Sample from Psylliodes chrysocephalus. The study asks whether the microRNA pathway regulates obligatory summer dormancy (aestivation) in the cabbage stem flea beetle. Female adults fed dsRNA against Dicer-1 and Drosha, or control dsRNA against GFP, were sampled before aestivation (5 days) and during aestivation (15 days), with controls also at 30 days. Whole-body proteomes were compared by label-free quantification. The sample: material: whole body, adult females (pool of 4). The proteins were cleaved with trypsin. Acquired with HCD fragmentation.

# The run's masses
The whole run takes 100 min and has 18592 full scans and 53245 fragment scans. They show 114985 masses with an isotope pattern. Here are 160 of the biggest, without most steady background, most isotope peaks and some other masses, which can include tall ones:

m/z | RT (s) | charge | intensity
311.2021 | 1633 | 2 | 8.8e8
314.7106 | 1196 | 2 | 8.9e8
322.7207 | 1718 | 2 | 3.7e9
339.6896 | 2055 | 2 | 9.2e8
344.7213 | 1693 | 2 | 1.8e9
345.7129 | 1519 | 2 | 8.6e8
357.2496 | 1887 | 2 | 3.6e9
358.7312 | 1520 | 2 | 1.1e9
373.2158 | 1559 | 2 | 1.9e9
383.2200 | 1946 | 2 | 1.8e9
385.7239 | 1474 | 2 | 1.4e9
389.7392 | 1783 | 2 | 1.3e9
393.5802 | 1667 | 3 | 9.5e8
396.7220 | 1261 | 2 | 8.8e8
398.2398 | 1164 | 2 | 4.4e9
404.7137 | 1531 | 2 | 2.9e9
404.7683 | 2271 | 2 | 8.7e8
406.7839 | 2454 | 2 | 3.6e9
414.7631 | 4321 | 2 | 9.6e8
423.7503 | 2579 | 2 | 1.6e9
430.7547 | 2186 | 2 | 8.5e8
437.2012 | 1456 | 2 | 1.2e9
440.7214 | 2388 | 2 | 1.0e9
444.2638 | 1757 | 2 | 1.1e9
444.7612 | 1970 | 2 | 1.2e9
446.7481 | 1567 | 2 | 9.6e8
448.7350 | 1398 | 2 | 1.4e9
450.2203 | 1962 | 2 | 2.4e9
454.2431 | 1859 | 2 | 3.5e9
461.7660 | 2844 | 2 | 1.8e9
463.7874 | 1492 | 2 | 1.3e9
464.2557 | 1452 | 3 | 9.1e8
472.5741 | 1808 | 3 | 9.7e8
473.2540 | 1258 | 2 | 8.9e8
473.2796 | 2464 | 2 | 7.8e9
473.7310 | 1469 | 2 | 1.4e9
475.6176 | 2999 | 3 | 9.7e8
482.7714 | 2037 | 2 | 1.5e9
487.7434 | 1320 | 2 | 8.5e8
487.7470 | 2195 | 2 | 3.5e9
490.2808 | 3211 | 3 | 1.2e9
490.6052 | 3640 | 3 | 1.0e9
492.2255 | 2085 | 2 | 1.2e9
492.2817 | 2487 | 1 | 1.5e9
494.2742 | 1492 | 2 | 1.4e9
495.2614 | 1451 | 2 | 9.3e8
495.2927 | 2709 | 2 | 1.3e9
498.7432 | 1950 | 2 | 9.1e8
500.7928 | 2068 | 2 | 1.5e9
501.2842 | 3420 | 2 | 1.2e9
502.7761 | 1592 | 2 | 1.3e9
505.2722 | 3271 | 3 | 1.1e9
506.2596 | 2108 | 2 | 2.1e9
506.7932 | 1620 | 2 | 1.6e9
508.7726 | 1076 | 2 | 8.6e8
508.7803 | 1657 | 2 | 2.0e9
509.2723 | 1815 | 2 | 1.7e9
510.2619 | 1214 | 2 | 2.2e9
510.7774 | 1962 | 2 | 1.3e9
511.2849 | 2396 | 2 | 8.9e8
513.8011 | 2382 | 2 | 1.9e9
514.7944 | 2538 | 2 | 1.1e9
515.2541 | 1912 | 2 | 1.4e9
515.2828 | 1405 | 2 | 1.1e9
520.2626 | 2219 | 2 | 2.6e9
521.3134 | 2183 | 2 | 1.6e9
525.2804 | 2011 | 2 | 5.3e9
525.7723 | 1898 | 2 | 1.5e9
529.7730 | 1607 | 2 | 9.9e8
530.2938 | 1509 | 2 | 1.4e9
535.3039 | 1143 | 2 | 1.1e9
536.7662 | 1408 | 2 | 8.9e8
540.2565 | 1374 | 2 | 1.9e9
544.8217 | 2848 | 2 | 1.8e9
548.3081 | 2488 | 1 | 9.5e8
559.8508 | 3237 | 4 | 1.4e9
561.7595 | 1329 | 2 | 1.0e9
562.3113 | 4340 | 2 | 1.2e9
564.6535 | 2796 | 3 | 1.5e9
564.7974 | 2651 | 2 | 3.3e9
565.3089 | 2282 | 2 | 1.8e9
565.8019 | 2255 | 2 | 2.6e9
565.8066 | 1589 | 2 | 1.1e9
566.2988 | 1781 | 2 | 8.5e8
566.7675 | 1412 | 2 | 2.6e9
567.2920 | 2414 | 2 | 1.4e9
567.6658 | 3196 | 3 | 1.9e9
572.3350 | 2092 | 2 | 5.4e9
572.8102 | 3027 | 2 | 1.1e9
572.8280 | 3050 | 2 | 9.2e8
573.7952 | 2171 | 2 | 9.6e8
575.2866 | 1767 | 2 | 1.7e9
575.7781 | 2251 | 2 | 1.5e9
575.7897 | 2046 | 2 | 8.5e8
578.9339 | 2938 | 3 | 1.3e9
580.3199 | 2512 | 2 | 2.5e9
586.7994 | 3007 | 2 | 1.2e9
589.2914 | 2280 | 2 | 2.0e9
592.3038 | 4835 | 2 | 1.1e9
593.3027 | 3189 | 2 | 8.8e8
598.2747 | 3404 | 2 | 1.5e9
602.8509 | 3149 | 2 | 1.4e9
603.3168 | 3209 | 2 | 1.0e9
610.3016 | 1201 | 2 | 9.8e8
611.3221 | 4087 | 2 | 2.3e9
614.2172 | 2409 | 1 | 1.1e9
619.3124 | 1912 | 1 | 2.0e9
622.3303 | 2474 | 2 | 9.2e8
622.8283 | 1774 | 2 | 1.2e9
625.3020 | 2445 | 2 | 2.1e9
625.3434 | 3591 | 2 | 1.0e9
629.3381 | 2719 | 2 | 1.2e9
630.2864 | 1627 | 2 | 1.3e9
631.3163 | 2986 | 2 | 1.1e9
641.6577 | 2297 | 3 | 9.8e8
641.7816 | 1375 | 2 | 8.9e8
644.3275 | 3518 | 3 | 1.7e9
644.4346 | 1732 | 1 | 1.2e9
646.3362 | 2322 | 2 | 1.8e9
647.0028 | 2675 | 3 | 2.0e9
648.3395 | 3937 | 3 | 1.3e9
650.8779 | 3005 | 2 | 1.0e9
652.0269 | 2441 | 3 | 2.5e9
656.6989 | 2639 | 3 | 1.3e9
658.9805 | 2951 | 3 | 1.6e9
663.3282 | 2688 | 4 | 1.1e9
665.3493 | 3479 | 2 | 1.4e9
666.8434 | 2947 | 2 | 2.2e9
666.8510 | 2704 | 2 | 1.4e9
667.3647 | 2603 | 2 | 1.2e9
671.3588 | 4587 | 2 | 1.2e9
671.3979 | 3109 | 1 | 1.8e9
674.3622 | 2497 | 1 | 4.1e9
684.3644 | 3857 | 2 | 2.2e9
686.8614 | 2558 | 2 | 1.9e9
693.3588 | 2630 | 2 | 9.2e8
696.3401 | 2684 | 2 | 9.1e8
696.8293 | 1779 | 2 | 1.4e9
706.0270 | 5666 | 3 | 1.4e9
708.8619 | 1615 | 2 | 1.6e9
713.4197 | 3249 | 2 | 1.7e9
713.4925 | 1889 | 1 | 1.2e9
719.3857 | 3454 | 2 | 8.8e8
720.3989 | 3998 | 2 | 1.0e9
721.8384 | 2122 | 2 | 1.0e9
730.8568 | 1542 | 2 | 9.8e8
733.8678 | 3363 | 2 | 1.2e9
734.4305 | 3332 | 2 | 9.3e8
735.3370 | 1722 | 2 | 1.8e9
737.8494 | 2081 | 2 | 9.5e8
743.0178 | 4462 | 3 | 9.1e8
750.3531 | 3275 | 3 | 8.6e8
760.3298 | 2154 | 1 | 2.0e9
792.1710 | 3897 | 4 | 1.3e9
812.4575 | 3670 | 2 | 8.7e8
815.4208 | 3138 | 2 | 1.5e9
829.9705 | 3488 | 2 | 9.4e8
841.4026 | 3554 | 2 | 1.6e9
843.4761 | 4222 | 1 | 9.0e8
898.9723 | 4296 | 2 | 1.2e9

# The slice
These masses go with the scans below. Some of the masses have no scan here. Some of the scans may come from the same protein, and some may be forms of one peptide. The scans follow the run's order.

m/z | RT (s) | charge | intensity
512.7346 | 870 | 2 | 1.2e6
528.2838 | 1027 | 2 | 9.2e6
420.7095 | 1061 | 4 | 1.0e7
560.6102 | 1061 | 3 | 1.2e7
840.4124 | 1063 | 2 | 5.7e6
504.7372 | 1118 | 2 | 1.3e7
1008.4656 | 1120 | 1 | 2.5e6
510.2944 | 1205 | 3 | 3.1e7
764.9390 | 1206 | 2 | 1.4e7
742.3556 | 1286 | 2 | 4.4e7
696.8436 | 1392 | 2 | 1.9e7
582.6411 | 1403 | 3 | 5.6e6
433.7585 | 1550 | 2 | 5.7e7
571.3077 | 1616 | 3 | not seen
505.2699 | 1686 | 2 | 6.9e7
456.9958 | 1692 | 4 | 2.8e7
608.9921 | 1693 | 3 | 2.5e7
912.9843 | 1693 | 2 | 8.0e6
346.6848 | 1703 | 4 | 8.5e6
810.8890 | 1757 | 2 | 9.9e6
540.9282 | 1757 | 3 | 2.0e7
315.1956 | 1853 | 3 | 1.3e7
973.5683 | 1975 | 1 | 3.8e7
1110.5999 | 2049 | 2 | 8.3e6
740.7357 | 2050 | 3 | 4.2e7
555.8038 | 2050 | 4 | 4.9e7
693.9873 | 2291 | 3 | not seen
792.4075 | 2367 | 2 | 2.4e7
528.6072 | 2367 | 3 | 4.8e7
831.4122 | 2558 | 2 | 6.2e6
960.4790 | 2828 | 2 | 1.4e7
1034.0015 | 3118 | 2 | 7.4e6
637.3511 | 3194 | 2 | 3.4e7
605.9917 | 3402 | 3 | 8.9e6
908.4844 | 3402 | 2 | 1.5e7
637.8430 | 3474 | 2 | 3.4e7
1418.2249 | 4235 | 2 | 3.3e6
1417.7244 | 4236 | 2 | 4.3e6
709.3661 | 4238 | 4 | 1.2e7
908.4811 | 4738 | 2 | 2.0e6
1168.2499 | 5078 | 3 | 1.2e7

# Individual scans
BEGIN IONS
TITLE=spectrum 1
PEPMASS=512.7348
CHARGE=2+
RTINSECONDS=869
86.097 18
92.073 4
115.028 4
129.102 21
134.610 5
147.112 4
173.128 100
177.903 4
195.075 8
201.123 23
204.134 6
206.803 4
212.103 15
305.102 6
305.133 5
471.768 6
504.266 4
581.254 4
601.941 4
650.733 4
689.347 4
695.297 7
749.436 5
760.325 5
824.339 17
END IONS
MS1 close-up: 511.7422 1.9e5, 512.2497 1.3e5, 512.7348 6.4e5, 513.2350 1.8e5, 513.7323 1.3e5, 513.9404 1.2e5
Peak labels: 147.11 -> y(1) | 204.13 -> y(2) | 581.25 -> y(5) | 695.30 -> y(6) | 824.34 -> y(7) | 201.12 -> b(2) | 129.10 -> y(1)-H2O | 173.13 -> a(2) | 86.10 -> Imm-L/I
Sequence: SLENM(ox)TEGK
Estimated probability: 99%

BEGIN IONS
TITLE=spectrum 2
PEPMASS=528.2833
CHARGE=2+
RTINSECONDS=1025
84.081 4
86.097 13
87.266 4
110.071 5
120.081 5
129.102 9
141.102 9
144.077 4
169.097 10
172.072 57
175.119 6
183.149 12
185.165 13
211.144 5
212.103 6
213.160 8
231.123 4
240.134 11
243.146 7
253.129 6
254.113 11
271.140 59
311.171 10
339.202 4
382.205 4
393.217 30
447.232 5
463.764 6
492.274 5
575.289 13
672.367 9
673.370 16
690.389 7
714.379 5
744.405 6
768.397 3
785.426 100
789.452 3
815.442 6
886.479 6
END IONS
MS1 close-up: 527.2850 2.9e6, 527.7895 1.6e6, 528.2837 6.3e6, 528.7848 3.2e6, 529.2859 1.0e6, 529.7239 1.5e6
Peak labels: 175.12 -> y(1) | 447.23 -> y(4) | 575.29 -> y(5) | 785.43 -> y(7) | 393.22 -> y(7)^2+ | 172.07 -> b(2) | 271.14 -> b(3) | 768.40 -> y(7)-NH3 | 253.13 -> b(3)-H2O | 254.11 -> b(3)-NH3 | 144.08 -> a(2) | 243.15 -> a(3) | 183.15 -> int. PI-CO | 211.14 -> int. PI | 339.20 -> int. PIQ | 86.10 -> Imm-L/I
Sequence: NGVPIQASNR
Estimated probability: 99%

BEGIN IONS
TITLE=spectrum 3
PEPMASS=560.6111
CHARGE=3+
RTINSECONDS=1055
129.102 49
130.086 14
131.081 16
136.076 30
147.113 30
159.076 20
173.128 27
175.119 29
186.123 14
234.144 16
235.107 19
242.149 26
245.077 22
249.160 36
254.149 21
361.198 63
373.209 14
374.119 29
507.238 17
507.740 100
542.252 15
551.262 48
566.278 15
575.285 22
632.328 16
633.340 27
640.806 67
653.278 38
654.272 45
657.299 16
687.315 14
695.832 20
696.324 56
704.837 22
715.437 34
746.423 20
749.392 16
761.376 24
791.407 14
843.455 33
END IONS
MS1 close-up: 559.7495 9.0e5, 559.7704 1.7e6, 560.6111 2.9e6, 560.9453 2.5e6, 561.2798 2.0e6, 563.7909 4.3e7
Peak labels: 147.11 -> y(1) | 791.41 -> y(7) | 575.29 -> y(10)^2+ | 640.81 -> y(11)^2+ | 704.84 -> y(12)^2+ | 761.38 -> y(13)^2+ | 159.08 -> b(2) | 129.10 -> y(1)-H2O | 130.09 -> y(1)-NH3 | 566.28 -> y(10)-H2O^2+ | 695.83 -> y(12)-H2O^2+ | 696.32 -> y(12)-NH3^2+ | 254.15 -> b(3)-H2O | 131.08 -> a(2) | 242.15 -> int. GAL
Sequence: ASLQMETQHEGALHK
Estimated probability: 90%

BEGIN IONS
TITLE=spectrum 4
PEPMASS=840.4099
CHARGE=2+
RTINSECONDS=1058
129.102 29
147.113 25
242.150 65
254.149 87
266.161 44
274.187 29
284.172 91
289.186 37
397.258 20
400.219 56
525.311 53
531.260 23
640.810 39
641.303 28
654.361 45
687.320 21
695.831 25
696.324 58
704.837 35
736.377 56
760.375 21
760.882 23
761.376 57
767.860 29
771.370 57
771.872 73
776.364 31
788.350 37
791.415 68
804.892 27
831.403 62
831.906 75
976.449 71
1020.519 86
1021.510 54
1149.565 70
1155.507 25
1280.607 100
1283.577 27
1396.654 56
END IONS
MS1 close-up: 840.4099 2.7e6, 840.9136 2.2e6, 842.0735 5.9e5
The same neutral mass as scan 3, in a different charge state and at about the same time. Shared peaks include that scan's y(1), y(7), y(11)^2+, y(12)^2+ and y(13)^2+.
Peak labels: 147.11 -> y(1) | 284.17 -> y(2) | 397.26 -> y(3) | 525.31 -> y(5) | 654.36 -> y(6) | 791.42 -> y(7) | 1020.52 -> y(9) | 1149.57 -> y(10) | 1280.61 -> y(11) | 640.81 -> y(11)^2+ | 704.84 -> y(12)^2+ | 761.38 -> y(13)^2+ | 804.89 -> y(14)^2+ | 400.22 -> b(4) | 531.26 -> b(5) | 1155.51 -> b(10) | 1283.58 -> b(12) | 1396.65 -> b(13) | 129.10 -> y(1)-H2O | 266.16 -> y(2)-H2O | 695.83 -> y(12)-H2O^2+ | 696.32 -> y(12)-NH3^2+ | 254.15 -> b(3)-H2O | 831.40 -> prec-H2O^2+ | 831.91 -> prec-NH3^2+ | 242.15 -> int. LQ
Sequence: ASLQMETQHEGALHK
Estimated probability: 99%

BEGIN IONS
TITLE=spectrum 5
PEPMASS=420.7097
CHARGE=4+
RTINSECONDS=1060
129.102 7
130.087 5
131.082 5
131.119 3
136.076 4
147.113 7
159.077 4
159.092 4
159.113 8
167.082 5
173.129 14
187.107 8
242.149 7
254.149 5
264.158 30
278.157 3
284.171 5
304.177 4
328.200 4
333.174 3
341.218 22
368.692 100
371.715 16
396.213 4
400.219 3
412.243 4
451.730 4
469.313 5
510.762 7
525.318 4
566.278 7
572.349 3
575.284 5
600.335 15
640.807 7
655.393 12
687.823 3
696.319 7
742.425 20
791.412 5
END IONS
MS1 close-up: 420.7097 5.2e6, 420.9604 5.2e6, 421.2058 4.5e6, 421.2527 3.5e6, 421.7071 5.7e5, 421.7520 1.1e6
The same neutral mass as scan 3, in a different charge state and at about the same time. Recurring here: that scan's b(2), y(1), y(7), y(10)^2+ and y(11)^2+.
Peak labels: 147.11 -> y(1) | 284.17 -> y(2) | 525.32 -> y(5) | 791.41 -> y(7) | 396.21 -> y(7)^2+ | 510.76 -> y(9)^2+ | 575.28 -> y(10)^2+ | 640.81 -> y(11)^2+ | 159.08 -> b(2) | 400.22 -> b(4) | 129.10 -> y(1)-H2O | 130.09 -> y(1)-NH3 | 451.73 -> y(8)-NH3^2+ | 566.28 -> y(10)-H2O^2+ | 696.32 -> y(12)-NH3^2+ | 254.15 -> b(3)-H2O | 131.08 -> a(2) | 242.15 -> int. GAL
Sequence: ASLQMETQHEGALHK
Estimated probability: 99%
Likely co-fragmented peptide: VSWKPPK [z=2] - 187.11 -> b(2) | 341.22 -> y(3) | 469.31 -> y(4) | 655.39 -> y(5) | 742.43 -> y(6)

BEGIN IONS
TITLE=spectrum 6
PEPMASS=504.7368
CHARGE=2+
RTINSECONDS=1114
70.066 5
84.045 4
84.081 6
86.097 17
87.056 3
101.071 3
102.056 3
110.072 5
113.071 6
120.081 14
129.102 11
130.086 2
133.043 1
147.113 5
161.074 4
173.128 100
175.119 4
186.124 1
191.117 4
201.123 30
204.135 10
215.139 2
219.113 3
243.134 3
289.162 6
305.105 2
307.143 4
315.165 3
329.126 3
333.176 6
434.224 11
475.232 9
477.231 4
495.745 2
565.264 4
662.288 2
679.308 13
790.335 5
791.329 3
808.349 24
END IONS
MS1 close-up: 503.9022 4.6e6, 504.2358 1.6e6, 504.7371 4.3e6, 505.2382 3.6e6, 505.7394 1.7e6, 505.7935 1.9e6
Relative to scan 1, the neutral mass is about 16.00 Da lighter. Shared peaks include scan 1's b(2), y(1) and y(2). Moved by the same mass: scan 1's y(5) to 565.26, y(6) to 679.31, y(7) to 808.35.
Peak labels: 147.11 -> y(1) | 204.14 -> y(2) | 333.18 -> y(3) | 434.22 -> y(4) | 565.26 -> y(5) | 679.31 -> y(6) | 808.35 -> y(7) | 201.12 -> b(2) | 129.10 -> y(1)-H2O | 130.09 -> y(1)-NH3 | 186.12 -> y(2)-H2O | 315.17 -> y(3)-H2O | 662.29 -> y(6)-NH3 | 790.34 -> y(7)-H2O | 791.33 -> y(7)-NH3 | 173.13 -> a(2) | 215.14 -> int. LE-CO | 243.13 -> int. LE | 84.05 -> Imm-E-H2O | 84.08 -> Imm-K-NH3 | 86.10 -> Imm-L/I | 87.06 -> Imm-N | 102.06 -> Imm-E
Sequence: SLENMTEGK
Estimated probability: 99%

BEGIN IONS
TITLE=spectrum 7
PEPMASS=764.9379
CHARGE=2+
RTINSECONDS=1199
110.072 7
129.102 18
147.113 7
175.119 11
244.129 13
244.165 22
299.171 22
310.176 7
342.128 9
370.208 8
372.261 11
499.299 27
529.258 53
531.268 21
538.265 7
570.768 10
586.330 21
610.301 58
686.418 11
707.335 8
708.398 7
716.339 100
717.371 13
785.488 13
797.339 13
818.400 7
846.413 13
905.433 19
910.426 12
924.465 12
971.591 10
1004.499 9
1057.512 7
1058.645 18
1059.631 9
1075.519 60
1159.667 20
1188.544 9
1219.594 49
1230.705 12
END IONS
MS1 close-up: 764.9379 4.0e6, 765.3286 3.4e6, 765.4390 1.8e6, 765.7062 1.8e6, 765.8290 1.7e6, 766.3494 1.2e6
Peak labels: 147.11 -> y(1) | 244.17 -> y(2) | 372.26 -> y(3) | 686.42 -> y(6) | 785.49 -> y(7) | 971.59 -> y(9) | 1159.67 -> y(11) | 1230.71 -> y(12) | 708.40 -> y(14)^2+ | 299.17 -> b(3) | 370.21 -> b(4) | 129.10 -> y(1)-H2O
Sequence: IGQATSSVVTNVKPK
Estimated probability: 99%

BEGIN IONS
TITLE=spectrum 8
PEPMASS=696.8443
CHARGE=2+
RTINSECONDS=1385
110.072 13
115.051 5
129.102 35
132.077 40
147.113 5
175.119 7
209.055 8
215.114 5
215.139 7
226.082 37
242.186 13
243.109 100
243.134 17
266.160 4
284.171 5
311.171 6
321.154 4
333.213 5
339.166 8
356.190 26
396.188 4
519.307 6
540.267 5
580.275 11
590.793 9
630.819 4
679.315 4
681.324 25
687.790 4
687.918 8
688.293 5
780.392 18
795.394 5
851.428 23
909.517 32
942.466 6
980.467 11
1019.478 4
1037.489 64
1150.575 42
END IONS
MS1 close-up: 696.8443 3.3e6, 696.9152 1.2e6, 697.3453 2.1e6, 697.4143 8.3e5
Peak labels: 147.11 -> y(1) | 333.21 -> y(3) | 580.28 -> y(5) | 681.32 -> y(6) | 780.39 -> y(7) | 851.43 -> y(8) | 980.47 -> y(9) | 1037.49 -> y(10) | 1150.58 -> y(11) | 243.11 -> b(2) | 356.19 -> b(3) | 129.10 -> y(1)-H2O | 1019.48 -> y(10)-H2O | 630.82 -> y(12)-H2O^2+ | 226.08 -> b(2)-NH3 | 339.17 -> b(3)-NH3 | 396.19 -> b(4)-NH3 | 795.39 -> b(8)-H2O | 215.11 -> a(2)
Sequence: NQLGEAVTSC(cam)SVK
Estimated probability: 99%

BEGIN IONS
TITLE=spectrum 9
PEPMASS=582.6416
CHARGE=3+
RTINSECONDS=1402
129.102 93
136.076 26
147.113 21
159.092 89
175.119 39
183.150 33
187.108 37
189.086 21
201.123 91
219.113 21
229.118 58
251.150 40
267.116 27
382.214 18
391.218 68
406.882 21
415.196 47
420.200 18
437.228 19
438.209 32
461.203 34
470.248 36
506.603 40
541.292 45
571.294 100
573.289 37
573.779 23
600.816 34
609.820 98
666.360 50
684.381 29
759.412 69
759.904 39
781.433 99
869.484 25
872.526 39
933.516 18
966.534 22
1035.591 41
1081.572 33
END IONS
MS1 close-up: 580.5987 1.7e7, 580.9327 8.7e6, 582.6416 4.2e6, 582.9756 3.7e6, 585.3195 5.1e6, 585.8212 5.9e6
Peak labels: 175.12 -> y(1) | 470.25 -> y(4) | 571.29 -> y(5) | 684.38 -> y(6) | 781.43 -> y(7) | 391.22 -> y(7)^2+ | 966.53 -> y(9) | 1081.57 -> y(10) | 541.29 -> y(10)^2+ | 609.82 -> y(11)^2+ | 666.36 -> y(12)^2+ | 759.41 -> y(13)^2+ | 506.60 -> y(13)^3+ | 229.12 -> b(2) | 415.20 -> b(3) | 382.21 -> y(7)-H2O^2+ | 600.82 -> y(11)-H2O^2+ | 201.12 -> a(2) | 251.15 -> int. LH | 437.23 -> int. WLH | 438.21 -> int. HN(deam)GK | 159.09 -> Imm-W
Sequence: VEWLHN(deam)GKPLTTGHR
Estimated probability: 98%

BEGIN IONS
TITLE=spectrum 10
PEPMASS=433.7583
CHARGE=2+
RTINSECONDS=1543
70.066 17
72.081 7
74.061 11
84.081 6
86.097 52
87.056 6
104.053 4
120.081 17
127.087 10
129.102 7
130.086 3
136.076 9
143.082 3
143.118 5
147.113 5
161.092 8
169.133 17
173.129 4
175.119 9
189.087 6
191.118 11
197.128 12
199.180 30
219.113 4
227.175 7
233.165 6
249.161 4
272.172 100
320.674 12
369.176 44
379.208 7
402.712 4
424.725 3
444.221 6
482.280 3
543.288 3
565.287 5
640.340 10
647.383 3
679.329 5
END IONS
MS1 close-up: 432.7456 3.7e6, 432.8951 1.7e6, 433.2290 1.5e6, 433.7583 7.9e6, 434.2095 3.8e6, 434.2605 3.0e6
Peak labels: 175.12 -> y(1) | 272.17 -> y(2) | 444.22 -> y(4) | 543.29 -> y(5) | 640.34 -> y(6) | 320.67 -> y(6)^2+ | 227.18 -> b(2) | 199.18 -> a(2) | 169.13 -> int. PV-CO | 197.13 -> int. PV | 369.18 -> int. PVGD | 70.07 -> Imm-P | 72.08 -> Imm-V | 86.10 -> Imm-L/I
Sequence: LIPVGDPR
Estimated probability: 75%
Other contenders: something else (25%)

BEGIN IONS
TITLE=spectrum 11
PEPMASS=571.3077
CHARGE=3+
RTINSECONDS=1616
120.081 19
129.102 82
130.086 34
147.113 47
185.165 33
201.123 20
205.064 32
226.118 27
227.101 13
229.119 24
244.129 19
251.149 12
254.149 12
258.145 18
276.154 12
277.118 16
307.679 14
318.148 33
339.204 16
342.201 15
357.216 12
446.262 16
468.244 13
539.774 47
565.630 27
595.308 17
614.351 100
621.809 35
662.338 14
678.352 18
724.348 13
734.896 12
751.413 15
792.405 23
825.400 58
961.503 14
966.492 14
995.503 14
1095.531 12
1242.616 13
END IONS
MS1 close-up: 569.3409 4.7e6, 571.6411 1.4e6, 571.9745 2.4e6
Peak labels: 147.11 -> y(1) | 276.15 -> y(2) | 446.26 -> y(4) | 614.35 -> y(6) | 307.68 -> y(6)^2+ | 751.41 -> y(7) | 966.49 -> y(9) | 1095.53 -> y(10) | 1242.62 -> y(11) | 621.81 -> y(11)^2+ | 678.35 -> y(12)^2+ | 734.90 -> y(13)^2+ | 792.41 -> y(14)^2+ | 244.13 -> b(2) | 357.22 -> b(3) | 961.50 -> b(8) | 662.34 -> b(12)^2+ | 129.10 -> y(1)-H2O | 130.09 -> y(1)-NH3 | 258.15 -> y(2)-H2O | 226.12 -> b(2)-H2O | 227.10 -> b(2)-NH3 | 339.20 -> b(3)-H2O | 565.63 -> prec-NH3^3+ | 201.12 -> int. DL-CO | 229.12 -> int. DL | 277.12 -> int. FE | 342.20 -> int. DLL | 468.24 -> int. PAGLE | 120.08 -> Imm-F
Sequence: KDLLFESQHPAGLEK
Estimated probability: 99%

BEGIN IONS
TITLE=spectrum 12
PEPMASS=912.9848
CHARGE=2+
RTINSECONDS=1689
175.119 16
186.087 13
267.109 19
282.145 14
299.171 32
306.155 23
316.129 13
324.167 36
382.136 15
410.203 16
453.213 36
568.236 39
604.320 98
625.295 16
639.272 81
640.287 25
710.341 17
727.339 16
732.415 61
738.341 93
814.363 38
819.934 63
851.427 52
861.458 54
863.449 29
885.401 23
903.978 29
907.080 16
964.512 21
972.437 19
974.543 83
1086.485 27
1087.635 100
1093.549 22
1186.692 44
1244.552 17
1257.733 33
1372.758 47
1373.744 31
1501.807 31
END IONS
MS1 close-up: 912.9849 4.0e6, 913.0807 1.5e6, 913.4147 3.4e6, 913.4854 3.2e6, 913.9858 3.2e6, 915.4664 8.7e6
Peak labels: 175.12 -> y(1) | 604.32 -> y(5) | 732.42 -> y(6) | 861.46 -> y(7) | 974.54 -> y(8) | 1087.64 -> y(9) | 1186.69 -> y(10) | 1257.73 -> y(11) | 1372.76 -> y(12) | 1501.81 -> y(13) | 819.93 -> y(14)^2+ | 863.45 -> y(15)^2+ | 324.17 -> b(3) | 453.21 -> b(4) | 568.24 -> b(5) | 639.27 -> b(6) | 738.34 -> b(7) | 851.43 -> b(8) | 964.51 -> b(9) | 1093.55 -> b(10) | 306.16 -> b(3)-H2O | 903.98 -> prec-H2O^2+ | 267.11 -> int. HE | 382.14 -> int. HED
Sequence: VSHEDAVILEKPQFGR
Estimated probability: 99%

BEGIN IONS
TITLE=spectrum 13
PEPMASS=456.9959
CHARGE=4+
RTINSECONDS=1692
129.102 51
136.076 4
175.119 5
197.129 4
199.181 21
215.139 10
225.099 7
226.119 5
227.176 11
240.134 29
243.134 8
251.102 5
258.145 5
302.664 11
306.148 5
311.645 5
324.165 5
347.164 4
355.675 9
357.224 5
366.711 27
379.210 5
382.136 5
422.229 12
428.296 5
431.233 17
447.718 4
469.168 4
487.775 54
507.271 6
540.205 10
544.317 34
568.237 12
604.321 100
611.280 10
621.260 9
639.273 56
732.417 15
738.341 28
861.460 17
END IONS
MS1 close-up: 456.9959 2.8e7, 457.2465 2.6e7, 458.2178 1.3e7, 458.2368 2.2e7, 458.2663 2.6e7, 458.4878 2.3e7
Same neutral mass as scan 12, at another charge and at about the same time. The peaks in common include that scan's b(3), b(5), b(6), b(7), y(1), y(5), y(6) and y(7).
Peak labels: 175.12 -> y(1) | 379.21 -> y(3) | 507.27 -> y(4) | 604.32 -> y(5) | 302.66 -> y(5)^2+ | 732.42 -> y(6) | 366.71 -> y(6)^2+ | 861.46 -> y(7) | 431.23 -> y(7)^2+ | 487.78 -> y(8)^2+ | 544.32 -> y(9)^2+ | 324.17 -> b(3) | 568.24 -> b(5) | 639.27 -> b(6) | 738.34 -> b(7) | 422.23 -> y(7)-H2O^2+ | 621.26 -> b(6)-H2O | 611.28 -> a(6) | 199.18 -> int. IL-CO | 215.14 -> int. LE-CO | 225.10 -> int. SH | 226.12 -> int. PQ | 227.18 -> int. IL | 240.13 -> int. EK-H2O | 243.13 -> int. LE | 258.15 -> int. EK | 382.14 -> int. HED | 469.17 -> int. SHED
Sequence: VSHEDAVILEKPQFGR
Estimated probability: 99%

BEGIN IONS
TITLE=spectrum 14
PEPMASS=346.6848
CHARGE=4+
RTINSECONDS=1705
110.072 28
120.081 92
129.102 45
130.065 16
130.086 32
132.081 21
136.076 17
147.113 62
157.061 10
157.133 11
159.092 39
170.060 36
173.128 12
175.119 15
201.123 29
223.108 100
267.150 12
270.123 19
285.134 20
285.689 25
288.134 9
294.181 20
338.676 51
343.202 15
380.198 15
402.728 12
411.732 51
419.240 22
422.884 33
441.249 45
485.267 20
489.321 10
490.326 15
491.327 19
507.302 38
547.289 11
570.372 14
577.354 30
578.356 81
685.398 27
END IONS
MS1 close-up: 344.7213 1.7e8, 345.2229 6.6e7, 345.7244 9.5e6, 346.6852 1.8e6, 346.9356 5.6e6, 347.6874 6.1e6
Peak labels: 147.11 -> y(1) | 570.37 -> y(5) | 285.69 -> y(5)^2+ | 685.40 -> y(6) | 343.20 -> y(6)^2+ | 411.73 -> y(7)^2+ | 485.27 -> y(8)^2+ | 129.10 -> y(1)-H2O | 130.09 -> y(1)-NH3 | 201.12 -> a(2) | 110.07 -> Imm-H | 120.08 -> Imm-F | 159.09 -> Imm-W
Sequence: VEWFHN(deam)GRPLK
Estimated probability: 99%

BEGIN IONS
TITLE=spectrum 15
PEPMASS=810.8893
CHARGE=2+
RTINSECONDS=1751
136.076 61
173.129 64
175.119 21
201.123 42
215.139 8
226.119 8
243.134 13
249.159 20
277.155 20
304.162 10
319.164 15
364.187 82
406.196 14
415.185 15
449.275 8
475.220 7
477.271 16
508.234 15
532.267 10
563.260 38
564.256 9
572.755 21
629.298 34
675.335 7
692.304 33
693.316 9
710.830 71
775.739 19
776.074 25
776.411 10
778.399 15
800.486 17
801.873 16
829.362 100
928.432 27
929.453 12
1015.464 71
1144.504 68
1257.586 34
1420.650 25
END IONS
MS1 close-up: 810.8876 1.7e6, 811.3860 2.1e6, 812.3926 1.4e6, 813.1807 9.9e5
Peak labels: 175.12 -> y(1) | 304.16 -> y(2) | 563.26 -> y(5) | 692.30 -> y(6) | 829.36 -> y(7) | 415.19 -> y(7)^2+ | 928.43 -> y(8) | 1015.46 -> y(9) | 508.23 -> y(9)^2+ | 1144.50 -> y(10) | 572.76 -> y(10)^2+ | 1257.59 -> y(11) | 629.30 -> y(11)^2+ | 1420.65 -> y(12) | 710.83 -> y(12)^2+ | 201.12 -> b(2) | 364.19 -> b(3) | 477.27 -> b(4) | 675.34 -> b(6)-H2O | 173.13 -> a(2) | 449.28 -> a(4) | 215.14 -> int. LE-CO | 243.13 -> int. LE | 249.16 -> int. IY-CO | 277.16 -> int. IY | 406.20 -> int. YLE | 136.08 -> Imm-Y
Sequence: SIYLESVHEGAMER
Estimated probability: 99%

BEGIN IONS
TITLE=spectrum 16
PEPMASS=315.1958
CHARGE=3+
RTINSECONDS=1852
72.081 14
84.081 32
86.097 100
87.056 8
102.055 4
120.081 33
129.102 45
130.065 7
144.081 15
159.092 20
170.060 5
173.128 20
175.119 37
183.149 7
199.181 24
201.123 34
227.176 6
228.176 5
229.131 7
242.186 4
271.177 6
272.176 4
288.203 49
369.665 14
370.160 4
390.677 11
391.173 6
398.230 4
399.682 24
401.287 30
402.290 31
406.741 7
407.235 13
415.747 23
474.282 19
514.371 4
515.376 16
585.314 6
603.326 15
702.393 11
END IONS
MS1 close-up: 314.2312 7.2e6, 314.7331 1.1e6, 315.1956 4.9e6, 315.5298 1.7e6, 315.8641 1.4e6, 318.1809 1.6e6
Peak labels: 175.12 -> y(1) | 288.20 -> y(2) | 474.28 -> y(3) | 603.33 -> y(4) | 702.39 -> y(5) | 415.75 -> y(6)^2+ | 242.19 -> b(2) | 271.18 -> y(2)-NH3 | 229.13 -> y(3)-NH3^2+ | 585.31 -> y(4)-H2O | 406.74 -> y(6)-H2O^2+ | 407.24 -> y(6)-NH3^2+ | 72.08 -> Imm-V | 84.08 -> Imm-K-NH3 | 86.10 -> Imm-L/I | 102.06 -> Imm-E | 159.09 -> Imm-W
Sequence: LKVEWLR
Estimated probability: 99%

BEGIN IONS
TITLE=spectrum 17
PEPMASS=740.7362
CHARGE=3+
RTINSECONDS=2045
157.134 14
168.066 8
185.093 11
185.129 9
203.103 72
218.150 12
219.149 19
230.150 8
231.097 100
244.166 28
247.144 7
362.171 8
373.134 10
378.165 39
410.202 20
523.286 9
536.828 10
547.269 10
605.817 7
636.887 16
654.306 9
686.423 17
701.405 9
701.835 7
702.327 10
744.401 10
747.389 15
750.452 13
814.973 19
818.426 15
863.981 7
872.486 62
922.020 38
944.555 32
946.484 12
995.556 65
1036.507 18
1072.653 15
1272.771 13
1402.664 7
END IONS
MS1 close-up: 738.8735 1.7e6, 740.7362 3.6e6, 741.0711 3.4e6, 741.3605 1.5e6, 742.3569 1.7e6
Peak labels: 244.17 -> y(2) | 944.56 -> y(8) | 1072.65 -> y(9) | 536.83 -> y(9)^2+ | 1272.77 -> y(11) | 636.89 -> y(11)^2+ | 686.42 -> y(12)^2+ | 750.45 -> y(13)^2+ | 814.97 -> y(14)^2+ | 872.49 -> y(15)^2+ | 922.02 -> y(16)^2+ | 995.56 -> y(17)^2+ | 231.10 -> b(2) | 378.17 -> b(3) | 863.98 -> y(15)-NH3^2+ | 203.10 -> a(2) | 219.15 -> int. FV-CO | 230.15 -> int. TK | 247.14 -> int. FV | 362.17 -> int. FVD | 373.13 -> int. DEQ
Sequence: TEFVDEQVTVKPQFVTKPK
Estimated probability: 99%

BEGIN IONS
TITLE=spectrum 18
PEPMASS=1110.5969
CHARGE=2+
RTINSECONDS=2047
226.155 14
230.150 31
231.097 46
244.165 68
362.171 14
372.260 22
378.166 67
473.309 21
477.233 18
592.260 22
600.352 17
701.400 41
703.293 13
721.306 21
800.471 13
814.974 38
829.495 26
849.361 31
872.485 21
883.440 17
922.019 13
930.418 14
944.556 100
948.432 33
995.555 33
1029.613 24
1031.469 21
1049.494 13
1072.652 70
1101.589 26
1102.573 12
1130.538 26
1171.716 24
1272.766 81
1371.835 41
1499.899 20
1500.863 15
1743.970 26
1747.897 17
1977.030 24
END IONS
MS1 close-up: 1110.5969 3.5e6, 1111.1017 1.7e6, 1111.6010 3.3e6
Same neutral mass as scan 17, in a different charge state and at about the same time. The peaks in common include scan 17's y(2), y(8), y(9), y(11), y(14)^2+, y(15)^2+, y(16)^2+ and y(17)^2+.
Peak labels: 244.17 -> y(2) | 372.26 -> y(3) | 473.31 -> y(4) | 944.56 -> y(8) | 1072.65 -> y(9) | 1171.72 -> y(10) | 1272.77 -> y(11) | 1371.84 -> y(12) | 1499.90 -> y(13) | 814.97 -> y(14)^2+ | 1743.97 -> y(15) | 872.49 -> y(15)^2+ | 922.02 -> y(16)^2+ | 995.56 -> y(17)^2+ | 231.10 -> b(2) | 378.17 -> b(3) | 477.23 -> b(4) | 592.26 -> b(5) | 721.31 -> b(6) | 849.36 -> b(7) | 948.43 -> b(8) | 1747.90 -> b(15) | 1977.03 -> b(17) | 226.16 -> y(2)-H2O | 829.50 -> y(7)-H2O | 703.29 -> b(6)-H2O | 930.42 -> b(8)-H2O | 1031.47 -> b(9)-H2O | 1130.54 -> b(10)-H2O | 1101.59 -> prec-H2O^2+ | 230.15 -> int. TK | 362.17 -> int. FVD | 701.40 -> int. PQFVTK
Sequence: TEFVDEQVTVKPQFVTKPK
Estimated probability: 99%

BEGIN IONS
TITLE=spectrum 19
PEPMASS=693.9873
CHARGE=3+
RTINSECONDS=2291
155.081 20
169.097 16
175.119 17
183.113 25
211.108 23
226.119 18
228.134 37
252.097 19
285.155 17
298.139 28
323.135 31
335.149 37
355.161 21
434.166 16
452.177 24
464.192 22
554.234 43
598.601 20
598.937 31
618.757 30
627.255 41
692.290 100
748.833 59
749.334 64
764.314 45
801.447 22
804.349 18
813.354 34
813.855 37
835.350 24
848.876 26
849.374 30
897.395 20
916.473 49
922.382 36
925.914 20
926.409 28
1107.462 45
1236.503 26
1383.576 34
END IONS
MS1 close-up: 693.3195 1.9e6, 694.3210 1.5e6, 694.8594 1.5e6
Peak labels: 175.12 -> y(1) | 335.15 -> y(2) | 464.19 -> y(3) | 627.26 -> y(4) | 764.31 -> y(5) | 835.35 -> y(6) | 922.38 -> y(7) | 1107.46 -> y(9) | 554.23 -> y(9)^2+ | 1236.50 -> y(10) | 618.76 -> y(10)^2+ | 1383.58 -> y(11) | 692.29 -> y(11)^2+ | 748.83 -> y(12)^2+ | 813.35 -> y(13)^2+ | 848.88 -> y(14)^2+ | 897.40 -> y(15)^2+ | 598.60 -> y(15)^3+ | 925.91 -> y(16)^2+ | 228.13 -> b(2) | 285.16 -> b(3) | 804.35 -> y(13)-H2O^2+ | 211.11 -> b(2)-NH3 | 155.08 -> int. GP | 169.10 -> int. PA | 226.12 -> int. GPA | 298.14 -> int. PAE | 355.16 -> int. GPAE | 598.94 -> y(15)^3+ isotope | 749.33 -> y(12)^2+ isotope | 813.86 -> y(13)^2+ isotope | 849.37 -> y(14)^2+ isotope | 926.41 -> y(16)^2+ isotope
Sequence: LNGPAEIFEGQSAHYEC(cam)R via the M+2 peak
Estimated probability: 99%

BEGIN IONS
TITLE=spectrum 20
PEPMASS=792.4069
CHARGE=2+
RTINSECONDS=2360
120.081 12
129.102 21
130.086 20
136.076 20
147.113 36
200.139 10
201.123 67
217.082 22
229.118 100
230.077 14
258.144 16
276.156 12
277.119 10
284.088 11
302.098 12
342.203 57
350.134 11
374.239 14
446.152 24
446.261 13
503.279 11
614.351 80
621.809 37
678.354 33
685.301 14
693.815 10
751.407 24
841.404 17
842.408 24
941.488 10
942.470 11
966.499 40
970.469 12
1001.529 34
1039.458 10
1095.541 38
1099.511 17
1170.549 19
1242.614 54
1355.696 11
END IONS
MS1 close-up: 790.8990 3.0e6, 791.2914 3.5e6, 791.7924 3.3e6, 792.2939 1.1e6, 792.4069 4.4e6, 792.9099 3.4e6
Compared with scan 11, the neutral mass is about 128.10 Da lighter. Recurring here: that scan's y(4), y(6), y(7), y(9), y(10), y(11), y(11)^2+ and y(12)^2+. Moved by the same mass: that scan's b(3) to 229.12 (b(2) here).
Peak labels: 147.11 -> y(1) | 276.16 -> y(2) | 446.26 -> y(4) | 614.35 -> y(6) | 751.41 -> y(7) | 966.50 -> y(9) | 1095.54 -> y(10) | 1242.61 -> y(11) | 621.81 -> y(11)^2+ | 1355.70 -> y(12) | 678.35 -> y(12)^2+ | 229.12 -> b(2) | 342.20 -> b(3) | 970.47 -> b(8) | 129.10 -> y(1)-H2O | 130.09 -> y(1)-NH3 | 258.14 -> y(2)-H2O | 201.12 -> a(2) | 942.47 -> a(8) | 217.08 -> int. ES | 277.12 -> int. FE | 120.08 -> Imm-F
Sequence: DLLFESQHPAGLEK
Estimated probability: 99%

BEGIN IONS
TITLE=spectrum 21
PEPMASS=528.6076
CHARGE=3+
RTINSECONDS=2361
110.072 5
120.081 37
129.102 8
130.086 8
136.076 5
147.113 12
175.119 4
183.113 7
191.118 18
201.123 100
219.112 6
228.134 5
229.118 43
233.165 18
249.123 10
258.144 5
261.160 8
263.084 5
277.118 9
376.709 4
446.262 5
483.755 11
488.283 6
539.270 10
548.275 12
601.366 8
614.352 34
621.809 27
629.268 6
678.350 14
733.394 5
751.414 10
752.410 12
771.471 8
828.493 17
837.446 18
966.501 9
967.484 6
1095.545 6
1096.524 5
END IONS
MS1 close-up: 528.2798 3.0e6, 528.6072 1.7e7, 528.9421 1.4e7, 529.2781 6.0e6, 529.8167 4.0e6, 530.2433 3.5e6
Same neutral mass as scan 20, at another charge and at about the same time. The peaks in common include that scan's y(1), y(4), y(6), y(7), y(9), y(10), y(11)^2+ and y(12)^2+.
Peak labels: 147.11 -> y(1) | 446.26 -> y(4) | 614.35 -> y(6) | 751.41 -> y(7) | 966.50 -> y(9) | 483.76 -> y(9)^2+ | 1095.55 -> y(10) | 548.28 -> y(10)^2+ | 621.81 -> y(11)^2+ | 678.35 -> y(12)^2+ | 229.12 -> b(2) | 129.10 -> y(1)-H2O | 130.09 -> y(1)-NH3 | 258.14 -> y(2)-H2O | 733.39 -> y(7)-H2O | 539.27 -> y(10)-H2O^2+ | 201.12 -> a(2) | 233.17 -> int. LF-CO | 249.12 -> int. FE-CO | 261.16 -> int. LF | 277.12 -> int. FE | 110.07 -> Imm-H | 120.08 -> Imm-F
Sequence: DLLFESQHPAGLEK
Estimated probability: 99%

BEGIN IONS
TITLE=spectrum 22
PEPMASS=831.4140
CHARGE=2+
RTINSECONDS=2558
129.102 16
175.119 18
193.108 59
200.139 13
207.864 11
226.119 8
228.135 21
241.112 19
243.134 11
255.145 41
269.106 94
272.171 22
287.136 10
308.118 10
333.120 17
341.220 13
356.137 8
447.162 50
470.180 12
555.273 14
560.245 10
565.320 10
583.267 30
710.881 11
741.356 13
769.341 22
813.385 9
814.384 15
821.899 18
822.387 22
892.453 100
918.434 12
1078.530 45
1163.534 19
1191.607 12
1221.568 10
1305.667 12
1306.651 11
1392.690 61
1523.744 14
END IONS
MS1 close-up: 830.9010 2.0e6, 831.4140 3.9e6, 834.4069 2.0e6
Peak labels: 175.12 -> y(1) | 272.17 -> y(2) | 1163.53 -> b(9) | 255.15 -> y(2)-NH3
Sequence: NNRFEM(ox)QRANLPR
Estimated probability: 30%
Other contenders: ATNLVGTDEVN(deam)C(cam)VLR (10%); something else (60%)
More than one sequence is compatible with the scan.

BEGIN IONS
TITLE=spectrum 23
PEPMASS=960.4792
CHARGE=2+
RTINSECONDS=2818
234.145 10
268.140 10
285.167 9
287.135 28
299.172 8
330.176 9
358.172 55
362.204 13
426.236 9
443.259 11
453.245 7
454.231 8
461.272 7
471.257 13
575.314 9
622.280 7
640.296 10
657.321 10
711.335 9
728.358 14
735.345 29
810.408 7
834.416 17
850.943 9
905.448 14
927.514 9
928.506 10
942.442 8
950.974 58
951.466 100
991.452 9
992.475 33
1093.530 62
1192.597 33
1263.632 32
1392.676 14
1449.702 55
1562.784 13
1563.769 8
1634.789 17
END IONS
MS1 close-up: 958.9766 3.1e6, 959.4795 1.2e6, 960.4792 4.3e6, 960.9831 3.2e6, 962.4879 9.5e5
Peak labels: 234.15 -> y(2) | 362.20 -> y(3) | 461.27 -> y(4) | 575.31 -> y(5) | 735.35 -> y(6) | 834.42 -> y(7) | 905.45 -> y(8) | 992.48 -> y(9) | 1093.53 -> y(10) | 1192.60 -> y(11) | 1263.63 -> y(12) | 1392.68 -> y(13) | 1449.70 -> y(14) | 1562.78 -> y(15) | 287.14 -> b(3) | 358.17 -> b(4) | 471.26 -> b(5) | 657.32 -> b(7) | 728.36 -> b(8) | 443.26 -> y(4)-H2O | 453.25 -> b(5)-H2O | 454.23 -> b(5)-NH3 | 640.30 -> b(7)-NH3 | 711.34 -> b(8)-NH3 | 330.18 -> a(4) | 951.47 -> prec-H2O^2+ | 299.17 -> int. NAL
Sequence: ATNALGEAVTSAVC(cam)NVQSK
Estimated probability: 99%

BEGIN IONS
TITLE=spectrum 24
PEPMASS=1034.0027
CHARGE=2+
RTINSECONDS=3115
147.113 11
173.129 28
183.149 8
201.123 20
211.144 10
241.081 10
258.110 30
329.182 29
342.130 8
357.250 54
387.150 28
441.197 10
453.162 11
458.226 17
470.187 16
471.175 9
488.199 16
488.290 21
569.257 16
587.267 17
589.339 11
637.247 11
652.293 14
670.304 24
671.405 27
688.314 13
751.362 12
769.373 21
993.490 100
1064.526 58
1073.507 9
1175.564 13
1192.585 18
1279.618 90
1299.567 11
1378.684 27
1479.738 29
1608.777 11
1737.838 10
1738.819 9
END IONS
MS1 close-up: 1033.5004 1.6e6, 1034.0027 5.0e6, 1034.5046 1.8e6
Peak labels: 147.11 -> y(1) | 357.25 -> y(3) | 488.29 -> y(4) | 589.34 -> y(5) | 993.49 -> y(8) | 1064.53 -> y(9) | 1192.59 -> y(10) | 1279.62 -> y(11) | 1378.68 -> y(12) | 1479.74 -> y(13) | 1608.78 -> y(14) | 201.12 -> b(2) | 329.18 -> b(3) | 458.23 -> b(4) | 587.27 -> b(5) | 688.31 -> b(6) | 1073.51 -> b(10) | 1175.56 -> y(10)-NH3 | 441.20 -> b(4)-NH3 | 569.26 -> b(5)-H2O | 670.30 -> b(6)-H2O | 769.37 -> b(7)-H2O | 173.13 -> a(2) | 183.15 -> int. PI-CO | 211.14 -> int. PI | 258.11 -> int. QE | 387.15 -> int. QEE | 488.20 -> int. QEET | 637.25 -> int. PC(cam)FTM
Sequence: TVQEETVSQAPC(cam)FTMPIK via the M+1 peak
Estimated probability: 99%

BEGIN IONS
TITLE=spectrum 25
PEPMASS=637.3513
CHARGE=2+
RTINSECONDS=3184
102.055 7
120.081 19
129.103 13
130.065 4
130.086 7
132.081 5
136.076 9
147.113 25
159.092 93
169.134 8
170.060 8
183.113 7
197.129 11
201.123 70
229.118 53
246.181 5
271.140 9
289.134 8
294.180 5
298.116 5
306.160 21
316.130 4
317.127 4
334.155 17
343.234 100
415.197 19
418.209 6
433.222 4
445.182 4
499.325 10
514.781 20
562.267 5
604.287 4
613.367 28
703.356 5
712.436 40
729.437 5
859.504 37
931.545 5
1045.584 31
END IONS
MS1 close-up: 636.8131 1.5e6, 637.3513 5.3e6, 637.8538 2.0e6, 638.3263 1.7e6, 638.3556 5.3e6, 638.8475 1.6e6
Peak labels: 147.11 -> y(1) | 246.18 -> y(2) | 343.23 -> y(3) | 499.33 -> y(5) | 613.37 -> y(6) | 712.44 -> y(7) | 859.50 -> y(8) | 1045.58 -> y(9) | 229.12 -> b(2) | 415.20 -> b(3) | 562.27 -> b(4) | 129.10 -> y(1)-H2O | 130.09 -> y(1)-NH3 | 514.78 -> y(9)-NH3^2+ | 201.12 -> a(2) | 169.13 -> int. VP-CO | 197.13 -> int. VP | 271.14 -> int. VNG | 298.12 -> int. EW-H2O | 306.16 -> int. WF-CO | 316.13 -> int. EW | 334.16 -> int. WF | 418.21 -> int. FVNG | 433.22 -> int. WFV | 102.06 -> Imm-E | 120.08 -> Imm-F | 159.09 -> Imm-W
Sequence: VEWFVNGVPVK
Estimated probability: 99%

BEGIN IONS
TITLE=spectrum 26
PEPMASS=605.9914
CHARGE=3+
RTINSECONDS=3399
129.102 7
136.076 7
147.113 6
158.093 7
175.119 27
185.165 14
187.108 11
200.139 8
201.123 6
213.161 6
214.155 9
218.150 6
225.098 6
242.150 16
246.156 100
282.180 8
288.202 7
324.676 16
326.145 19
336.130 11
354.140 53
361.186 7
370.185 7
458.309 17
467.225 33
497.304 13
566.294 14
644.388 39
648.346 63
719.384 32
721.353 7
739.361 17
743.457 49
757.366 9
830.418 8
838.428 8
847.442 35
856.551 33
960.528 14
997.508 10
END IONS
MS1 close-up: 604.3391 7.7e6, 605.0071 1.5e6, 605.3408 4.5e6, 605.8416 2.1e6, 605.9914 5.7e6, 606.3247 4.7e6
Peak labels: 175.12 -> y(1) | 648.35 -> y(5) | 324.68 -> y(5)^2+ | 719.38 -> y(6) | 847.44 -> y(7) | 960.53 -> y(8) | 242.15 -> b(2) | 757.37 -> b(7) | 158.09 -> y(1)-NH3 | 830.42 -> y(7)-NH3 | 739.36 -> b(7)-H2O | 838.43 -> b(8)-H2O | 214.16 -> a(2)
Sequence: QIAEDVTVLQAPQFTR
Estimated probability: 90%

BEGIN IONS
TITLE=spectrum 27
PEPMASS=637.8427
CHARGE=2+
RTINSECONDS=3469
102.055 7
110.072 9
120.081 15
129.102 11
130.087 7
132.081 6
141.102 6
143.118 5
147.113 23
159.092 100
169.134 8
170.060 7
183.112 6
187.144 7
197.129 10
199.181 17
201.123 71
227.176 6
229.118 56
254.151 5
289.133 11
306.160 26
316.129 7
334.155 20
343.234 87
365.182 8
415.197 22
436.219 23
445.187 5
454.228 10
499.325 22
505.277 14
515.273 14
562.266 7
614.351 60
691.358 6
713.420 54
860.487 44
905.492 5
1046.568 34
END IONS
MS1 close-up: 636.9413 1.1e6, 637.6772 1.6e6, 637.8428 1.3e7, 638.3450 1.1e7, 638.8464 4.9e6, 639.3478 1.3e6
Against scan 25, the neutral mass is about 0.98 Da heavier. Shared peaks include that scan's b(2), b(3), b(4), y(1), y(3) and y(5). Moved by the same mass: scan 25's y(6) to 614.35, y(7) to 713.42, y(8) to 860.49, y(9) to 1046.57.
Peak labels: 147.11 -> y(1) | 343.23 -> y(3) | 499.33 -> y(5) | 614.35 -> y(6) | 713.42 -> y(7) | 860.49 -> y(8) | 1046.57 -> y(9) | 229.12 -> b(2) | 415.20 -> b(3) | 562.27 -> b(4) | 129.10 -> y(1)-H2O | 130.09 -> y(1)-NH3 | 515.27 -> y(9)-NH3^2+ | 201.12 -> a(2) | 169.13 -> int. VP-CO | 197.13 -> int. VP | 254.15 -> int. GVP | 306.16 -> int. WF-CO | 316.13 -> int. EW | 334.16 -> int. WF | 102.06 -> Imm-E | 120.08 -> Imm-F | 159.09 -> Imm-W
Sequence: VEWFVN(deam)GVPVK
Estimated probability: 99%

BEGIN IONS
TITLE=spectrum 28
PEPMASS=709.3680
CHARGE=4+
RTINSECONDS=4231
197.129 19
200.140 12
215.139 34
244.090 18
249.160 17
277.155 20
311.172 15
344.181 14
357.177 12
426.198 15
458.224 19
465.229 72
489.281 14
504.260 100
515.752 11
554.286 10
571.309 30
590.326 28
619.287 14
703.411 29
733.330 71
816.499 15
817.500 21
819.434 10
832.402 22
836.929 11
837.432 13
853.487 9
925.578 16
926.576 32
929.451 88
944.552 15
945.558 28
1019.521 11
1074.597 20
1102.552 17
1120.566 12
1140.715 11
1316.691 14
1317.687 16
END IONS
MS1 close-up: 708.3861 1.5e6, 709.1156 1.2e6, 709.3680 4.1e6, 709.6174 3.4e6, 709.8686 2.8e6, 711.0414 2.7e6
Peak labels: 504.26 -> y(4) | 619.29 -> y(5) | 733.33 -> y(6) | 832.40 -> y(7) | 929.45 -> y(8) | 465.23 -> y(8)^2+ | 515.75 -> y(9)^2+ | 215.14 -> b(2) | 344.18 -> b(3) | 458.22 -> b(4) | 571.31 -> b(5) | 197.13 -> b(2)-H2O | 554.29 -> b(5)-NH3 | 836.93 -> b(16)-H2O^2+ | 311.17 -> int. PVN | 357.18 -> int. IEN | 426.20 -> int. PVND | 837.43 -> b(16)-H2O^2+ isotope
Sequence: TIENLPEGLTAHLEATLTPVNDPTMR via the M+1 peak
Estimated probability: 90%

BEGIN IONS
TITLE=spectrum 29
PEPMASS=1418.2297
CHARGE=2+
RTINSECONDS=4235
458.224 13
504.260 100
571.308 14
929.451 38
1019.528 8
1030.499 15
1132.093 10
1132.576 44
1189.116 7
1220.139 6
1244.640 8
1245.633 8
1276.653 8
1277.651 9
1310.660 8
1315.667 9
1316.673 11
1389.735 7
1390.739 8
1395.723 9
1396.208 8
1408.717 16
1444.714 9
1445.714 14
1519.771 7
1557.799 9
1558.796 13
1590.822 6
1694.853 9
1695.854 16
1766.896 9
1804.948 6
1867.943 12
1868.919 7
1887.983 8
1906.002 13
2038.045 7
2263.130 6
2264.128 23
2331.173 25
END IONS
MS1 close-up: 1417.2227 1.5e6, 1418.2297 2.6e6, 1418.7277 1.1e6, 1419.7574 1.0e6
Peak labels: 504.26 -> y(4) | 929.45 -> y(8) | 1030.50 -> y(9) | 1244.64 -> y(11) | 1315.67 -> y(12) | 1444.71 -> y(13) | 1557.80 -> y(14) | 1694.85 -> y(15) | 2263.13 -> y(21) | 1245.63 -> y(23)^2+ | 458.22 -> b(4) | 571.31 -> b(5) | 1276.65 -> b(12) | 1389.74 -> b(13) | 1887.98 -> b(18)-NH3 | 1408.72 -> prec-NH3^2+ | 1277.65 -> b(12) isotope | 1316.67 -> y(12) isotope | 1390.74 -> b(13) isotope | 1445.71 -> y(13) isotope | 1558.80 -> y(14) isotope | 1695.85 -> y(15) isotope | 2264.13 -> y(21) isotope
Sequence: TIENLPEGLTAHLEATLTPVNDPTMR via the M+2 peak
Estimated probability: 75%
Other contenders: TIEN(deam)LPEGLTAHLEATLTPVNDPTMR via the M+1 peak (10%)
Either deamidation, or the instrument picked a heavier isotope.

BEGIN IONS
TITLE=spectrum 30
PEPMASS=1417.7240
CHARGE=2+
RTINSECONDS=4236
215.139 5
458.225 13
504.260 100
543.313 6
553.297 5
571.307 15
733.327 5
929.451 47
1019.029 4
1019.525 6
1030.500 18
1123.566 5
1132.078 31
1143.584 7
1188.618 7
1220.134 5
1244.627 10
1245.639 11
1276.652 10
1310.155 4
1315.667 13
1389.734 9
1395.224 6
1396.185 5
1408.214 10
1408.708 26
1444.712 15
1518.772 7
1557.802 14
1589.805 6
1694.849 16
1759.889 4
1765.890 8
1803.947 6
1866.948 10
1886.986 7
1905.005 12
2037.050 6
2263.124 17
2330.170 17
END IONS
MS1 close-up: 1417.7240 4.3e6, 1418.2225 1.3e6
Peak labels: 504.26 -> y(4) | 733.33 -> y(6) | 929.45 -> y(8) | 1030.50 -> y(9) | 1143.58 -> y(10) | 1244.63 -> y(11) | 1315.67 -> y(12) | 1444.71 -> y(13) | 1557.80 -> y(14) | 1694.85 -> y(15) | 1765.89 -> y(16) | 1866.95 -> y(17) | 2037.05 -> y(19) | 1019.03 -> y(19)^2+ | 2263.12 -> y(21) | 1132.08 -> y(21)^2+ | 1188.62 -> y(22)^2+ | 1245.64 -> y(23)^2+ | 1310.16 -> y(24)^2+ | 215.14 -> b(2) | 458.23 -> b(4) | 571.31 -> b(5) | 1276.65 -> b(12) | 1389.73 -> b(13) | 1518.77 -> b(14) | 1589.81 -> b(15) | 1803.95 -> b(17) | 1905.01 -> b(18) | 2330.17 -> b(22) | 1123.57 -> y(21)-NH3^2+ | 553.30 -> b(5)-H2O | 1886.99 -> b(18)-H2O | 543.31 -> a(5) | 1408.21 -> prec-H2O^2+ | 1408.71 -> prec-NH3^2+ | 1019.53 -> y(19)^2+ isotope
Sequence: TIENLPEGLTAHLEATLTPVNDPTMR via the M+1 peak
Estimated probability: 99%

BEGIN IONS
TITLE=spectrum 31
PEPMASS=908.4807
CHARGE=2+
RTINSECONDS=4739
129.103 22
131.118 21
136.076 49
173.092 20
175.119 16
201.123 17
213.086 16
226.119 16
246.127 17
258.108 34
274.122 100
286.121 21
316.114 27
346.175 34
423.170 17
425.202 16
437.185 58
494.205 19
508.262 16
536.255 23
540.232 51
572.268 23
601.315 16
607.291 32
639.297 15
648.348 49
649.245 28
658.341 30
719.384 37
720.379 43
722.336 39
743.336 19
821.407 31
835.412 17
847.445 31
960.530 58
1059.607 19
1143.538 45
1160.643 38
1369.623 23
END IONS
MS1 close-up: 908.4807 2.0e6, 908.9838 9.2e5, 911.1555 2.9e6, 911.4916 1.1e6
Same neutral mass as scan 26, in a different charge state, but 22 min later. The peaks in common include that scan's y(1), y(5), y(6), y(7) and y(8).
Peak labels: 175.12 -> y(1) | 648.35 -> y(5) | 719.38 -> y(6) | 847.45 -> y(7) | 960.53 -> y(8) | 1059.61 -> y(9) | 1160.64 -> y(10) | 425.20 -> b(4)-NH3 | 540.23 -> b(5)-NH3 | 639.30 -> b(6)-NH3 | 316.11 -> int. AED
Sequence: QIAEDVTVLQAPQFTR
Estimated probability: 90%

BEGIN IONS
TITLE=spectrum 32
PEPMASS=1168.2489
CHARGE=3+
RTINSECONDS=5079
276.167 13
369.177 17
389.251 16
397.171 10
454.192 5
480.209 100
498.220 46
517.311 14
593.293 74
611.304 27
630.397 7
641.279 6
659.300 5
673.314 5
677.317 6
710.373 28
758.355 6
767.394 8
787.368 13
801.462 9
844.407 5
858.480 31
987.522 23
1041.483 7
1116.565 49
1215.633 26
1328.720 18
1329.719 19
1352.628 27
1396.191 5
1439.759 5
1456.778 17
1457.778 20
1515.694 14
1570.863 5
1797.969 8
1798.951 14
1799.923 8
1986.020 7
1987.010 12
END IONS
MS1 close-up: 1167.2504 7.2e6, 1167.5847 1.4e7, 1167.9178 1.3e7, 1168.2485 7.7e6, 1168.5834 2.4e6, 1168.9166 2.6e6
Peak labels: 1041.48 -> y(9) | 1352.63 -> y(12) | 1515.69 -> y(13) | 758.36 -> y(13)^2+ | 673.31 -> b(11)^2+ | 787.37 -> b(13)^2+ | 1799.92 -> b(15) | 1986.02 -> b(17) | 498.22 -> b(8)-NH3^2+ | 1987.01 -> b(17) isotope
Sequence: FRPAYDFDYVALDLLSVYPVDSGVYTC(cam)QAR via the M+2 peak
Estimated probability: 60%
Other contenders: something else (40%)

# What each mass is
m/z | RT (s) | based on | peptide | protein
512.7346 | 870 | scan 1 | SLENM(ox)TEGK | Titin (A0A9P0D1M7)
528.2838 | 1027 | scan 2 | NGVPIQASNR | Titin (A0A9P0D1M7)
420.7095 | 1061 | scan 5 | ASLQMETQHEGALHK | Titin (A0A9P0D1M7)
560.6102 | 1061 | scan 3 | ASLQMETQHEGALHK | Titin (A0A9P0D1M7)
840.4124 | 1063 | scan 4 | ASLQMETQHEGALHK | Titin (A0A9P0D1M7)
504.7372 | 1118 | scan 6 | SLENMTEGK | Titin (A0A9P0D1M7)
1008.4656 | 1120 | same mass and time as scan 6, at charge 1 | SLENMTEGK | Titin (A0A9P0D1M7)
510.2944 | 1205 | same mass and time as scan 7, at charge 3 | IGQATSSVVTNVKPK | Titin (A0A9P0D1M7)
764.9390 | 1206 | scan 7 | IGQATSSVVTNVKPK | Titin (A0A9P0D1M7)
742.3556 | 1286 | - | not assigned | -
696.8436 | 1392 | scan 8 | NQLGEAVTSC(cam)SVK | Titin (A0A9P0D1M7)
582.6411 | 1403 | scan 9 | VEWLHN(deam)GKPLTTGHR | Titin (A0A9P0D1M7)
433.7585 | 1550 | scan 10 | LIPVGDPR (uncertain) | Titin (A0A9P0D1M7), if the peptide is right
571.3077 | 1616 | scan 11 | KDLLFESQHPAGLEK | Titin (A0A9P0D1M7)
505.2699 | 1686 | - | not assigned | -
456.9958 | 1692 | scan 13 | VSHEDAVILEKPQFGR | Titin (A0A9P0D1M7)
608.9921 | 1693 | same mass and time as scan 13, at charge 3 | VSHEDAVILEKPQFGR | Titin (A0A9P0D1M7)
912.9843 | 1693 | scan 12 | VSHEDAVILEKPQFGR | Titin (A0A9P0D1M7)
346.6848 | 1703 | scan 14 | VEWFHN(deam)GRPLK | Titin (A0A9P0D1M7)
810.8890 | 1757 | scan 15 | SIYLESVHEGAMER | Titin (A0A9P0D1M7)
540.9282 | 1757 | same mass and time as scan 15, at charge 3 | SIYLESVHEGAMER | Titin (A0A9P0D1M7)
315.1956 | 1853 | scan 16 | LKVEWLR | Titin (A0A9P0D1M7)
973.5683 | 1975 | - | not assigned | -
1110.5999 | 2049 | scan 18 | TEFVDEQVTVKPQFVTKPK | Titin (A0A9P0D1M7)
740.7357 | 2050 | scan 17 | TEFVDEQVTVKPQFVTKPK | Titin (A0A9P0D1M7)
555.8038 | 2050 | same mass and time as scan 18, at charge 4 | TEFVDEQVTVKPQFVTKPK | Titin (A0A9P0D1M7)
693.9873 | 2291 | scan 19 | LNGPAEIFEGQSAHYEC(cam)R via the M+2 peak | Titin (A0A9P0D1M7)
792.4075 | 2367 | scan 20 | DLLFESQHPAGLEK | Titin (A0A9P0D1M7)
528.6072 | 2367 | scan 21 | DLLFESQHPAGLEK | Titin (A0A9P0D1M7)
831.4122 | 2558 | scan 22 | NNRFEM(ox)QRANLPR (only a guess) | -
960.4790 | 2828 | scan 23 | ATNALGEAVTSAVC(cam)NVQSK | Titin (A0A9P0D1M7)
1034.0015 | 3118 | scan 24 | TVQEETVSQAPC(cam)FTMPIK via the M+1 peak | Titin (A0A9P0D1M7)
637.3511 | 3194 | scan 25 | VEWFVNGVPVK | Titin (A0A9P0D1M7)
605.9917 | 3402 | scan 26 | QIAEDVTVLQAPQFTR | Titin (A0A9P0D1M7)
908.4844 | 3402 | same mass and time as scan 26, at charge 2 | QIAEDVTVLQAPQFTR | Titin (A0A9P0D1M7)
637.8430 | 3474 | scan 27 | VEWFVN(deam)GVPVK | Titin (A0A9P0D1M7)
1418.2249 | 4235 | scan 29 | TIENLPEGLTAHLEATLTPVNDPTMR via the M+2 peak (uncertain) | Titin (A0A9P0D1M7)
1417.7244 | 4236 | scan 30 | TIENLPEGLTAHLEATLTPVNDPTMR via the M+1 peak | Titin (A0A9P0D1M7)
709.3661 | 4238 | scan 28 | TIENLPEGLTAHLEATLTPVNDPTMR via the M+1 peak | Titin (A0A9P0D1M7)
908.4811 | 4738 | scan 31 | QIAEDVTVLQAPQFTR | Titin (A0A9P0D1M7)
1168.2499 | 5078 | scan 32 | FRPAYDFDYVALDLLSVYPVDSGVYTC(cam)QAR via the M+2 peak (uncertain) | Titin (A0A9P0D1M7), if the peptide is right

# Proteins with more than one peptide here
- Scans 1, 2, 3, 4, 5, 6, 7, 8, 9, 11, 12, 13, 14, 15, 16, 17, 18, 19, 20, 21, 23, 24, 25, 26, 27, 28, 29, 30 and 31: 19 peptides of Titin (PSYICH_LOCUS13344, A0A9P0D1M7). These scans cover residues 1260-1275, 1304-1314, 1349-1361, 1366-1380, 1393-1420, 1571-1581, 1614-1632, 1634-1647, 1661-1678, 1702-1718, 1766-1780, 1810-1827, 1838-1852, 1885-1899, 1927-1942 and 1946-1971 of its 4818 residues. Scans 10 and 32 may belong here too.